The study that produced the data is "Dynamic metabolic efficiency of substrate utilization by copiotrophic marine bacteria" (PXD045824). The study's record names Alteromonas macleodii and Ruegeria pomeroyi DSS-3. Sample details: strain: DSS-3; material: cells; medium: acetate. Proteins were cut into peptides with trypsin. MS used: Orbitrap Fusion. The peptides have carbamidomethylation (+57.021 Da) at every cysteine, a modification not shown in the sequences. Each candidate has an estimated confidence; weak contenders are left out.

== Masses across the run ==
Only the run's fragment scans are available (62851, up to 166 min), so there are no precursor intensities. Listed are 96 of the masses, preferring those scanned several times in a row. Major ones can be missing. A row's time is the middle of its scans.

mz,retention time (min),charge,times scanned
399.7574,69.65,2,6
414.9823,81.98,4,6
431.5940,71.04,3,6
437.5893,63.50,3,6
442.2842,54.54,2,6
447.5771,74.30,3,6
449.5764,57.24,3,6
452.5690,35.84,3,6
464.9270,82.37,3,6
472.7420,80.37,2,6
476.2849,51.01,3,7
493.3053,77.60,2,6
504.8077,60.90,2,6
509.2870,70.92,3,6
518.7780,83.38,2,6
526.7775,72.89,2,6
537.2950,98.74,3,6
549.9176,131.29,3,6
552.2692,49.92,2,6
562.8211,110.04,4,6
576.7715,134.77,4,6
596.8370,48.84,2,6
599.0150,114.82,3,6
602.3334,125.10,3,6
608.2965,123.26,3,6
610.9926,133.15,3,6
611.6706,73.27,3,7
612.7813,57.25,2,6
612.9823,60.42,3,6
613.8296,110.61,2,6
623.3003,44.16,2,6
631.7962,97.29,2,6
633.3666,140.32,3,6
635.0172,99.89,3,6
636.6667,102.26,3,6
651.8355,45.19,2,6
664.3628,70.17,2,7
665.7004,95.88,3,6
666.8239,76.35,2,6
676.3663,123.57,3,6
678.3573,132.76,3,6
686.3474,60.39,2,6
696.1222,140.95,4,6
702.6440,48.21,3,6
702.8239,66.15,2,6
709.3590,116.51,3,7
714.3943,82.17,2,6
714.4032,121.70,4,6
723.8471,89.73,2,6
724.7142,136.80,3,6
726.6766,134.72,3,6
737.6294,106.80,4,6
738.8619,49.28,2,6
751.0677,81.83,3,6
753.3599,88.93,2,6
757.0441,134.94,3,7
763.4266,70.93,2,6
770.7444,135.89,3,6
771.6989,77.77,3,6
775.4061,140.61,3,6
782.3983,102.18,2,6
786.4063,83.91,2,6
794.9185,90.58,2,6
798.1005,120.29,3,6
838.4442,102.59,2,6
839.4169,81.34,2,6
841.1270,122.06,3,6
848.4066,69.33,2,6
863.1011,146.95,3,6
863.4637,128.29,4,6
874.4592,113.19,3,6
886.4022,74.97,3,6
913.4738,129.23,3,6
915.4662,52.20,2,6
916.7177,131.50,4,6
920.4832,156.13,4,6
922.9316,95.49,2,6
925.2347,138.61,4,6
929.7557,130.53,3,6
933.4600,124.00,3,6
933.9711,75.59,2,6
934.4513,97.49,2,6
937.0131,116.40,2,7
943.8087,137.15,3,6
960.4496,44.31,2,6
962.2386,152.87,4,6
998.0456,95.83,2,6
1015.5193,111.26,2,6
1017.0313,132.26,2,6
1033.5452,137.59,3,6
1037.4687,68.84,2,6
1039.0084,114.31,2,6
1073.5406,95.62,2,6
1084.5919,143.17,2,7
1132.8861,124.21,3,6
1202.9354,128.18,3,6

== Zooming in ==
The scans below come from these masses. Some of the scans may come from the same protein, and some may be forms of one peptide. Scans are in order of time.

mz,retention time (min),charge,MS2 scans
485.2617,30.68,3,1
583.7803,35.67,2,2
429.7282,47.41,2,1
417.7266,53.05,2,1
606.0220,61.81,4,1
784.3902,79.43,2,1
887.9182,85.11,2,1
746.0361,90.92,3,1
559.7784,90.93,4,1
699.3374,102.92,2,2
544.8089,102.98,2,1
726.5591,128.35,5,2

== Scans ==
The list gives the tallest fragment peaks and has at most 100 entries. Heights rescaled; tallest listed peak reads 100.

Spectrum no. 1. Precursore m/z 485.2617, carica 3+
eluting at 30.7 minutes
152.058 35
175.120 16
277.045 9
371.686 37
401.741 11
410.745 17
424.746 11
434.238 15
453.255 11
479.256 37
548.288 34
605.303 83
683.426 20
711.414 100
Suggested sequence: LRQIAEHGNSATR as its M+1 isotope
Probability correct: 0.90
Protein: Putative glutamate--cysteine ligase 2 (SPO2209, Q5LRC0)
Annotation:
y1	175.120
y7(2+)	371.686
b7(2+)	424.746
y4	434.238
b8(2+)	453.255
p-17(3+)	479.256
y5	548.288
y6	605.303
a6	683.426
b6	711.414

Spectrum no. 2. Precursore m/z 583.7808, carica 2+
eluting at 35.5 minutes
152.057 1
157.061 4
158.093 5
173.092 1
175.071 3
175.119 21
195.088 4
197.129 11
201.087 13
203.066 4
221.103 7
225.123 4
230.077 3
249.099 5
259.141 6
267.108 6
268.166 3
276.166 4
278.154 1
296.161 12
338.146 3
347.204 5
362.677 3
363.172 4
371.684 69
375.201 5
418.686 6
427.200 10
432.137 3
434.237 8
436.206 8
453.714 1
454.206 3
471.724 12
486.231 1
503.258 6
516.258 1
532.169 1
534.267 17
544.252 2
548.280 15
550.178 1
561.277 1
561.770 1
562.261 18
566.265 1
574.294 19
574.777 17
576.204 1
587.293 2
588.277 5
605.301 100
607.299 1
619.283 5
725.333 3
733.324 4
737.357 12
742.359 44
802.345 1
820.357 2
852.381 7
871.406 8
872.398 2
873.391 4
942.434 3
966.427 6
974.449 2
Suggested sequence: [-17.0265]-QIAEHGNSATR
Probability correct: 0.99
Protein: Putative glutamate--cysteine ligase 2 (SPO2209, Q5LRC0)
Annotation:
y1-17	158.093
int AT	173.092
y1	175.119
int HG	195.088
a2	197.129
int AE	201.087
b2	225.123
int EH-18	249.099
y2-17	259.141
int EH	267.108
a3	268.166
y2	276.166
b3-18	278.154
b3	296.161
int AEH	338.146
y3	347.204
y7-18(2+)	362.677
y7-17(2+)	363.172
y7(2+)	371.684
y8-18(2+)	427.200
y4	434.237
y8(2+)	436.206
y9(2+)	471.724
a5	534.267
b5-18	544.252
y5	548.280
b5	562.261
p-18(2+)	574.777
y6-18	587.293
y6-17	588.277
y6	605.301
b6	619.283
y7-17	725.333
b7	733.324
y7	742.359
b8-18	802.345
b8	820.357
y8	871.406
b9-18	873.391
y9	942.434
Apparently also in the isolation window: SDNDYAQAER, 2+, precursor 584.75. Ions: b2 203.066, y3 375.201, b4 432.137, y4 503.258, y5 574.294, y6 737.357, y7 852.381, y8 966.427

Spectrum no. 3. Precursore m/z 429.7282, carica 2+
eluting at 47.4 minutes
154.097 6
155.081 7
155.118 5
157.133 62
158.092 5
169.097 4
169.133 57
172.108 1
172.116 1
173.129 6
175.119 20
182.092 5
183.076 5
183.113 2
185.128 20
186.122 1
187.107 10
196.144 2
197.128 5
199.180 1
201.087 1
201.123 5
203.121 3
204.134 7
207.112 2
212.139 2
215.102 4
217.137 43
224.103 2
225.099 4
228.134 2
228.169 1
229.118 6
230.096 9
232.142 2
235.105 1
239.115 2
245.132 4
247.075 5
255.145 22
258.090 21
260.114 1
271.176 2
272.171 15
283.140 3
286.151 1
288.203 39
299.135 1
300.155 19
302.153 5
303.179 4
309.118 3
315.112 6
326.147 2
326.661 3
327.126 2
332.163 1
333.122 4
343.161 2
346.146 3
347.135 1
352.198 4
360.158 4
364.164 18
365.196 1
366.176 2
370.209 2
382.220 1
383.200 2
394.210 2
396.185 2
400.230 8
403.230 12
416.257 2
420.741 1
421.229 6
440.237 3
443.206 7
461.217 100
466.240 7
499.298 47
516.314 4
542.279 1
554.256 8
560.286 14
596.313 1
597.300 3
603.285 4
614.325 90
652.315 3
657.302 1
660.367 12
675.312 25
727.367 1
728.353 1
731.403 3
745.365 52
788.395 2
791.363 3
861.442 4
Suggested sequence: IMDVQPR
Probability correct: 0.99
Protein: Putative glutamate--cysteine ligase 2 (SPO2209, Q5LRC0)
Annotation:
y1-17	158.092
y1	175.119
a2	217.137
b2	245.132
y2-17	255.145
y2	272.171
a3	332.163
int DVQ	343.161
int MDV	346.146
b3	360.158
y3-18	382.220
y3-17	383.200
y3	400.230
y4	499.298
y5-18	596.313
y5-17	597.300
y5	614.325
y6	745.365
Apparently also in the isolation window: ALDVPCGK, 2+, precursor 430.22. Ions: b2 185.128, y2 204.134, b3 300.155, y3 364.164, y4 461.217, y5 560.286, y6 675.312, y7 788.395

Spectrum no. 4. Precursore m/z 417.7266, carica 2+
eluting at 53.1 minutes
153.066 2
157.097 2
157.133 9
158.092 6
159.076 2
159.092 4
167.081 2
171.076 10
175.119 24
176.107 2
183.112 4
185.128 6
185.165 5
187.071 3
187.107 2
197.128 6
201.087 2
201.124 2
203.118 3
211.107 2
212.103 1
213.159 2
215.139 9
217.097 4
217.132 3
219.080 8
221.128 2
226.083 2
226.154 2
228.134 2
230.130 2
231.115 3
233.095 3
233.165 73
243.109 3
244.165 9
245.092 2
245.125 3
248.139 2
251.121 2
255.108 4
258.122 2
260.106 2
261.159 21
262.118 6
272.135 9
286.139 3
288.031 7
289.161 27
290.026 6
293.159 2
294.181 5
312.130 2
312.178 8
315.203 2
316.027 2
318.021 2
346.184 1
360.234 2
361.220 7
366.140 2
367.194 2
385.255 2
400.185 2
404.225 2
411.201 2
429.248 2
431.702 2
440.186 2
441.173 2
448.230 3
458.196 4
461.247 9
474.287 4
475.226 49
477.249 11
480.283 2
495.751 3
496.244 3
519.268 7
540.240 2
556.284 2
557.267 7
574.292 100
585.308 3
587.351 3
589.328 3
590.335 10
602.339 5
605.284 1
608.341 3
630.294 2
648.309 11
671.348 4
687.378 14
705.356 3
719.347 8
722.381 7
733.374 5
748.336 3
Suggested sequence: FLVGENR
Probability correct: 0.99
Protein: Putative glutamate--cysteine ligase 2 (SPO2209, Q5LRC0)
Annotation:
int VG	157.097
y1-17	158.092
int GE-28	159.076
y1	175.119
int LV-28	185.165
int GE	187.071
int LV	213.159
a2	233.165
b2	261.159
y2-17	272.135
int VGE	286.139
y2	289.161
int VGEN	400.185
y4-17	458.196
y4	475.226
y5-18	556.284
y5-17	557.267
y5	574.292
y6	687.378

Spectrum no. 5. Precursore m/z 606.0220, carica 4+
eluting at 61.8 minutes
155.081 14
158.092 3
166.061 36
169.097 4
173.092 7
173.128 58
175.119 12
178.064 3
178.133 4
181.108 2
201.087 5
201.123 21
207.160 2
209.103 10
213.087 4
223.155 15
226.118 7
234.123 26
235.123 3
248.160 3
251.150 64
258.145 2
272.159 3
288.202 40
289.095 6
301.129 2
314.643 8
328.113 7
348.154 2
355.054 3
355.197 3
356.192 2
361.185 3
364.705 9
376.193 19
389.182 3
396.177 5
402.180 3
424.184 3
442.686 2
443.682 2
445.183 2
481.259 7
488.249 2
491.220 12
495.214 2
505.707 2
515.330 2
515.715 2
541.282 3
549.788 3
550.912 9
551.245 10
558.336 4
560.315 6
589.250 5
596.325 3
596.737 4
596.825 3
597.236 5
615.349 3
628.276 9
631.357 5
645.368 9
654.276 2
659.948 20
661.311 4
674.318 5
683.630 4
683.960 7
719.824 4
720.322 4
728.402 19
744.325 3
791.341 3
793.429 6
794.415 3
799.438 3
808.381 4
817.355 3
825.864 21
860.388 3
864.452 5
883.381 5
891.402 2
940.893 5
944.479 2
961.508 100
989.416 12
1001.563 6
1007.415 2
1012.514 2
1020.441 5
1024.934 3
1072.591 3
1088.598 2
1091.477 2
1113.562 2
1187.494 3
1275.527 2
Suggested sequence: SIATAPDDPDRAGFSEYHDGGSR
Probability correct: 0.99
Protein: Choline sulfatase, putative (SPO0800, Q5LVA2)
Annotation:
y1-17	158.092
a2	173.128
y1	175.119
b2	201.123
b3	272.159
y6(2+)	314.643
int PDD	328.113
b4-18	355.197
y4	376.193
y7(2+)	396.177
y5	491.220
y15(3+)	550.912
y15(3+) 13C	551.245
y16(3+)	589.250
y6	628.276
y18(3+)	659.948
y19(3+)	683.630
y19(3+) 13C	683.960
y13(2+)	719.824
y13(2+) 13C	720.322
y7	791.341
y15-17(2+)	817.355
y15(2+)	825.864
y16(2+)	883.381
y17(2+)	940.893
y18(2+)	989.416
y9	1007.415
y19(2+)	1024.934

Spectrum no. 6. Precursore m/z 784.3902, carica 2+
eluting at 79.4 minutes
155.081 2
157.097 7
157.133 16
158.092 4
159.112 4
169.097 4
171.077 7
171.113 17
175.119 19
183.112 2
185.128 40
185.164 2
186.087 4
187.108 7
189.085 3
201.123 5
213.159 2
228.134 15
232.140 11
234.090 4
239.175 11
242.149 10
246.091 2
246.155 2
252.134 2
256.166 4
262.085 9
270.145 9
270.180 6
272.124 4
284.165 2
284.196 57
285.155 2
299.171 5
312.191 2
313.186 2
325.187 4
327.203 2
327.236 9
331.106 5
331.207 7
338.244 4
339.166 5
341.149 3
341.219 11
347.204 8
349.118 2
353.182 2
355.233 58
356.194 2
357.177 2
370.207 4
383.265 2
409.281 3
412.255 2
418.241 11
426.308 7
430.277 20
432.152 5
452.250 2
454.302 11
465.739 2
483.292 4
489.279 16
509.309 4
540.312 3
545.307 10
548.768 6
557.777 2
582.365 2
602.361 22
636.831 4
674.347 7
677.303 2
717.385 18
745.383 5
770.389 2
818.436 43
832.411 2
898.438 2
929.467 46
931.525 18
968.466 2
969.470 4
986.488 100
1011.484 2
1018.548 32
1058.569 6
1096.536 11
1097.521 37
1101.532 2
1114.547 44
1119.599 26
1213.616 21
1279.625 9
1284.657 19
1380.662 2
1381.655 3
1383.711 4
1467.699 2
Suggested sequence: VSTCTSLTDIAATAR as its M+1 isotope
Probability correct: 0.99
Protein: Choline sulfatase, putative (SPO0800, Q5LVA2)
Annotation:
y1-17	158.092
a2	159.112
b2-18	169.097
y1	175.119
b2	187.108
y2	246.155
int IAA	256.166
b3-18	270.145
int STC-18	331.106
y3	347.204
int STC	349.118
y4	418.241
y5	489.279
y6	602.361
y7	717.385
y8	818.436
y9	931.525
y10	1018.548
y11	1119.599
y12	1279.625
y13	1380.662
y13 13C	1381.655
y14	1467.699

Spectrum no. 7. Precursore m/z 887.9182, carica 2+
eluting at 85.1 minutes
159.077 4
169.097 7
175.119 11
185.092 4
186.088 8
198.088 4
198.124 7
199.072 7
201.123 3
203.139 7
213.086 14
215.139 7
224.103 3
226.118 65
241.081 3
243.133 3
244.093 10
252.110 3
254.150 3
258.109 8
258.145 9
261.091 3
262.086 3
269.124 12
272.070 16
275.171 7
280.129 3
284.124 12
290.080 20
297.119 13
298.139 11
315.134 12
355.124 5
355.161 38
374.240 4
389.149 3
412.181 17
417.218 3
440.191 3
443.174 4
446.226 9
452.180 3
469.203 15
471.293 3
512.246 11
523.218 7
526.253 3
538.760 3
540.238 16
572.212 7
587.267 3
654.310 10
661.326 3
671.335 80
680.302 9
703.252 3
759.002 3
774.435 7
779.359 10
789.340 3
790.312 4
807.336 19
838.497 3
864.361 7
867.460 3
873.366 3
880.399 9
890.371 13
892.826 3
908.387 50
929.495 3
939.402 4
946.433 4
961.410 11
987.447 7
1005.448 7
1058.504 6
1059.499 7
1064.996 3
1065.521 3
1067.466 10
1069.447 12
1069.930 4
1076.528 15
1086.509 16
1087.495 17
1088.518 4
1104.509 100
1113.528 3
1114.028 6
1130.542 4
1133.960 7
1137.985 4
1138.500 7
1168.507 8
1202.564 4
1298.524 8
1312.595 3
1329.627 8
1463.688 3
Suggested sequence: TGYSFNHTPVPQEGGAL
Probability correct: 0.90
Protein: Choline sulfatase, putative (SPO0800, Q5LVA2)
Annotation:
b2	159.077
int GGA	186.088
y2	203.139
int EGG	244.093
int PQE	355.161
int PQEG	412.181
y5	446.226
int PQEGG	469.203
int PQEGGA	540.238
y7-17	654.310
y7	671.335
b7-18	789.340
b7-17	790.312
b7	807.336
y9	867.460
a8	880.399
b8-18	890.371
b8	908.387
b9-18	987.447
b9	1005.448
b10-18	1086.509
b10-17	1087.495
b10	1104.509
y12-17	1202.564
b12-17	1312.595
b12	1329.627

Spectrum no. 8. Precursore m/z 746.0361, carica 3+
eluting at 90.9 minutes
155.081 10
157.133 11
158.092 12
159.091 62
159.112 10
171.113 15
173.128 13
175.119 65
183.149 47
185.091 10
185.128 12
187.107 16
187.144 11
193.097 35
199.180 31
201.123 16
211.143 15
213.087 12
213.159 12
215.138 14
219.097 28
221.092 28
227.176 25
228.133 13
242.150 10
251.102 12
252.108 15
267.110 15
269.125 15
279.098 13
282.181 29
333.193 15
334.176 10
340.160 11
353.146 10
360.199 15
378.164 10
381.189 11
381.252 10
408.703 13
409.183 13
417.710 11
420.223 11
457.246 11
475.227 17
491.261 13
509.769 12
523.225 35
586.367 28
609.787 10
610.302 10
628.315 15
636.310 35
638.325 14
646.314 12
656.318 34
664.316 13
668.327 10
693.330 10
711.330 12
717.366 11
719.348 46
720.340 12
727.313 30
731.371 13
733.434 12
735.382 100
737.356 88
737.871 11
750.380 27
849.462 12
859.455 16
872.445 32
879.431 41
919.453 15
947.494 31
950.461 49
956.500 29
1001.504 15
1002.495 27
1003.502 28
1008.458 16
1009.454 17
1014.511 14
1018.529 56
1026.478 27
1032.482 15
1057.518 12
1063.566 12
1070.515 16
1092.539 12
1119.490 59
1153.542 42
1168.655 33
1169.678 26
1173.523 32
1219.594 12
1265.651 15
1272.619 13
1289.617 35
Suggested sequence: AAEHNLTPIAVSCHPFASWK
Probability correct: 0.99
Protein: Putative glutamate--cysteine ligase 2 (SPO2209, Q5LRC0)
Annotation:
imm(W)	159.091
int PIA	282.181
y2	333.193
a4	381.189
int PIAV	381.252
b8-18(2+)	408.703
b4	409.183
b8(2+)	417.710
y3	420.223
y4	491.261
b10(2+)	509.769
b5	523.225
y10(2+)	609.787
int PIAVSC	628.315
b6	636.310
y5	638.325
y12-17(2+)	693.330
y6-18	717.366
b7-18	719.348
y6	735.382
b7	737.356
y13(2+)	750.380
y7	872.445
b9	947.494
b10-17	1001.504
b10	1018.529
y8	1032.482
y9	1119.490
y11	1289.617

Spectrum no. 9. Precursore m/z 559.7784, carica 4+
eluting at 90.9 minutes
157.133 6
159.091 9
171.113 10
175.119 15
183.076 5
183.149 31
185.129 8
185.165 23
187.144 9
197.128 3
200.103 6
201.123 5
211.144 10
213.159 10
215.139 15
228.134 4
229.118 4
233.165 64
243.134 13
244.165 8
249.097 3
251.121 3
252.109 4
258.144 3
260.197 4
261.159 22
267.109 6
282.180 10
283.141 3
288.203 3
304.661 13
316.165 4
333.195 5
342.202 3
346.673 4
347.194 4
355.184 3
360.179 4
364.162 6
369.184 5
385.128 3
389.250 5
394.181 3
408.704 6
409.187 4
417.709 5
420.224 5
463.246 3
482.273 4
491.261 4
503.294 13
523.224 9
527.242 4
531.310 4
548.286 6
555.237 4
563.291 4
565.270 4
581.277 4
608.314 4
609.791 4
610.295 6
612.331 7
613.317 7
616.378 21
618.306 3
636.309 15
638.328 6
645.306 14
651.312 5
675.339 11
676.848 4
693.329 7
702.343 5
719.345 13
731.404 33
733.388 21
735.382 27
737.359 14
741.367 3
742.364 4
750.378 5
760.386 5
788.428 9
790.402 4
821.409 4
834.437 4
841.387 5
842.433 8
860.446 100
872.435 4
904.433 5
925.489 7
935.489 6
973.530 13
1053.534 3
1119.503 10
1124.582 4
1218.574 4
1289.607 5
Same neutral mass as scan 8, in a different charge state and at about the same time. Shared peaks include that scan's y4, y5, y6, y7, y9, y10(2+), y11 and y13(2+).
Suggested sequence: AAEHNLTPIAVSCHPFASWK
Probability correct: 0.99
Protein: Putative glutamate--cysteine ligase 2 (SPO2209, Q5LRC0)
Annotation:
imm(W)	159.091
int AVS	258.144
int PIA	282.180
y2-17	316.165
y2	333.195
b7-18(2+)	360.179
b7(2+)	369.184
int SCH	385.128
b8-18(2+)	408.704
b4	409.187
b8(2+)	417.709
y3	420.224
y4	491.261
b5	523.224
a6	608.314
y10(2+)	609.791
y10(2+) 13C	610.295
b6-18	618.306
b6	636.309
y5	638.328
y11(2+)	645.306
y12-17(2+)	693.329
b7-18	719.345
y6	735.382
b7	737.359
y13-18(2+)	741.367
b14-18(2+)	742.364
y13(2+)	750.378
y7	872.435
y9	1119.503
y10	1218.574
y11	1289.607

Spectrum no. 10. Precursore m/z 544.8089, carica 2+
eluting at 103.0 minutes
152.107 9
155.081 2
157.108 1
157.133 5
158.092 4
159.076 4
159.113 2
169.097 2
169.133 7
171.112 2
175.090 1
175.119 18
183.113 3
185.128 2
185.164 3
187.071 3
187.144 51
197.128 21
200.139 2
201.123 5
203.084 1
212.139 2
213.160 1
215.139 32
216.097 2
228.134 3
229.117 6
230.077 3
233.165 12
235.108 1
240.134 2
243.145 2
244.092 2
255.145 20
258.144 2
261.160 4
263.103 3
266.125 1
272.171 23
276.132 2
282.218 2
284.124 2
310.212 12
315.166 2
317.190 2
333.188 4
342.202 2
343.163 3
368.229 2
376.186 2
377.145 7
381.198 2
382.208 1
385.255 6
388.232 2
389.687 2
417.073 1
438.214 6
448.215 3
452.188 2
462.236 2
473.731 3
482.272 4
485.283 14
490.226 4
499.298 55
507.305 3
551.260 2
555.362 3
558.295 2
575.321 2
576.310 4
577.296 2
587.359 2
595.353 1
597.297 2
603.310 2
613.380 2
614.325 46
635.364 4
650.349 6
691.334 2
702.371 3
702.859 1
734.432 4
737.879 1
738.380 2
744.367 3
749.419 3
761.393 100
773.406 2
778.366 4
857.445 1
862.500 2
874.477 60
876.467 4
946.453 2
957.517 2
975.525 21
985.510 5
Suggested sequence: LTIFDNLPR
Probability correct: 0.99
Protein: Putative glutamate--cysteine ligase 2 (SPO2209, Q5LRC0)
Annotation:
y1-18	157.108
y1-17	158.092
y1	175.119
a2	187.144
b2-18	197.128
int NL-28	200.139
b2	215.139
int NL	228.134
int DN	230.077
int IF-28	233.165
int FD-28	235.108
y2-17	255.145
int IF	261.160
int FD	263.103
y2	272.171
b3-18	310.212
int DNL	343.163
y3-17	368.229
int IFD	376.186
int FDN	377.145
y6(2+)	381.198
y3	385.255
y4-17	482.272
int IFDN	490.226
y4	499.298
y5-17	597.297
y5	614.325
y6-17	744.367
y6	761.393
y7-17	857.445
y7	874.477
y8-18	957.517
y8	975.525
Apparently also in the isolation window: DAGAHVLGLKDMAGLLKPAAAR, 4+, precursor 544.56. Ions: b2 187.071, b3 244.092, y4 388.232, b5 452.188, y5 485.283, b6 551.260, y6 613.380

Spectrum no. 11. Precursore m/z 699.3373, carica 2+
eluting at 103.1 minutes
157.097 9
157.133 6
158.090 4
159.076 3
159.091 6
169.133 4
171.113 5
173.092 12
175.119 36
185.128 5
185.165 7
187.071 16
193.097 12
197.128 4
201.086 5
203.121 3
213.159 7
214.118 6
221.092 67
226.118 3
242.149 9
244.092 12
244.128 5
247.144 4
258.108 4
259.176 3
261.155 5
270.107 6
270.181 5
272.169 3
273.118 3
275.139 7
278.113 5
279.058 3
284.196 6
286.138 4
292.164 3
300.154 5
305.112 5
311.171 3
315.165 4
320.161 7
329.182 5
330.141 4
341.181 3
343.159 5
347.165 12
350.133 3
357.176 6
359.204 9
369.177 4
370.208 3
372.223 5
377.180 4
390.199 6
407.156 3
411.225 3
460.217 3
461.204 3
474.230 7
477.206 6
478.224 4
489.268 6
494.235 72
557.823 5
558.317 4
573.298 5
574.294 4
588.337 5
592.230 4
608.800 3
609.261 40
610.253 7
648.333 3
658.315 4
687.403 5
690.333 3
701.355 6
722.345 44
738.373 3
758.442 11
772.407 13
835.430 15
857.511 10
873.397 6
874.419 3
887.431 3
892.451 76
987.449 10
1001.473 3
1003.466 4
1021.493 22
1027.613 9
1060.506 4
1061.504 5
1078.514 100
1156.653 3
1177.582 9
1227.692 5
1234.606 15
Suggested sequence: YGVGEGLIDFGDR
Probability correct: 0.99
Protein: Putative glutamate--cysteine ligase 2 (SPO2209, Q5LRC0)
Annotation:
int GV	157.097
y1-17	158.090
int GE-28	159.076
int GL	171.113
y1	175.119
int GE	187.071
a2	193.097
int GVG	214.118
b2	221.092
int GEG	244.092
y2-17	273.118
int GLI	284.196
int VGE	286.138
a3	292.164
int EGL	300.154
b3	320.161
y3-17	330.141
int GVGE	343.159
y3	347.165
int GEGL	357.176
b4	377.180
y4-17	477.206
int LIDF	489.268
y4	494.235
y5-17	592.230
y12-18(2+)	608.800
y5	609.261
b7-18	658.315
p-18(2+)	690.333
y6	722.345
y7	835.430
y8	892.451
y9	1021.493
y10-18	1060.506
y10-18 13C	1061.504
y10	1078.514
y11	1177.582
y12	1234.606

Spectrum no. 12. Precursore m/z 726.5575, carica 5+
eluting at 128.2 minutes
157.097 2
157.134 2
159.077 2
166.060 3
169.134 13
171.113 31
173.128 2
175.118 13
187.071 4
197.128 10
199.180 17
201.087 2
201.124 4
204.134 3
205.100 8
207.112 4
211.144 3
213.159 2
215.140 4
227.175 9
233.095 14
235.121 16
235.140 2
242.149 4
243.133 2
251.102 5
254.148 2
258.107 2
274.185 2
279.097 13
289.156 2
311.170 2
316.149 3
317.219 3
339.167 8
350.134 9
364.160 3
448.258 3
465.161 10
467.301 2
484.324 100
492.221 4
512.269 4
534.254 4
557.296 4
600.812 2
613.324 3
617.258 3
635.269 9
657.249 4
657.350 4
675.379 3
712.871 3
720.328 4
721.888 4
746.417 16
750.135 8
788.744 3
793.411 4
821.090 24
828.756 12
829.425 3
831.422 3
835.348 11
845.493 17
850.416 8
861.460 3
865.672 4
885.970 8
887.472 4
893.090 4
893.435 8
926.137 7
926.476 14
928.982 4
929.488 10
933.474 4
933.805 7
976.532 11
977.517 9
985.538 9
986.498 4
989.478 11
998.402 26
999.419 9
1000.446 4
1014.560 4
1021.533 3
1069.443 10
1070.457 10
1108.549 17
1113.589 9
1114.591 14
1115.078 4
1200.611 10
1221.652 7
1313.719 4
Suggested sequence: no confident match

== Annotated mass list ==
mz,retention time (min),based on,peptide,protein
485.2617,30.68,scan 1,LRQIAEHGNSATR as its M+1 isotope,SPO2209
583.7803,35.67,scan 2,[-17.0265]-QIAEHGNSATR,SPO2209
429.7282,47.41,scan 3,IMDVQPR,SPO2209
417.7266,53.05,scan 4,FLVGENR,SPO2209
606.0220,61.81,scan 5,SIATAPDDPDRAGFSEYHDGGSR,"Choline sulfatase, putative (Q5LVA2)"
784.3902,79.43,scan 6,VSTCTSLTDIAATAR as its M+1 isotope,"Choline sulfatase, putative (Q5LVA2)"
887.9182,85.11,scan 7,TGYSFNHTPVPQEGGAL,"Choline sulfatase, putative (Q5LVA2)"
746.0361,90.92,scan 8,AAEHNLTPIAVSCHPFASWK,SPO2209
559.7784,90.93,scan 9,AAEHNLTPIAVSCHPFASWK,SPO2209
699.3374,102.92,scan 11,YGVGEGLIDFGDR,SPO2209
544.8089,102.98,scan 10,LTIFDNLPR,SPO2209
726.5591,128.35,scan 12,not assigned,-

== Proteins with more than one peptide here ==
- Scans 1, 2, 3, 4, 8, 9, 10 and 11: 7 peptides of Putative glutamate--cysteine ligase 2 (SPO2209, Q5LRC0). These scans cover residues 92-111, 188-196, 245-251, 285-291, 297-309 and 341-353 of its 384 residues.
- Scans 5, 6 and 7: 3 peptides of Choline sulfatase, putative (SPO0800, Q5LVA2). These scans cover residues 323-337, 355-377 and 466-482 of its 482 residues.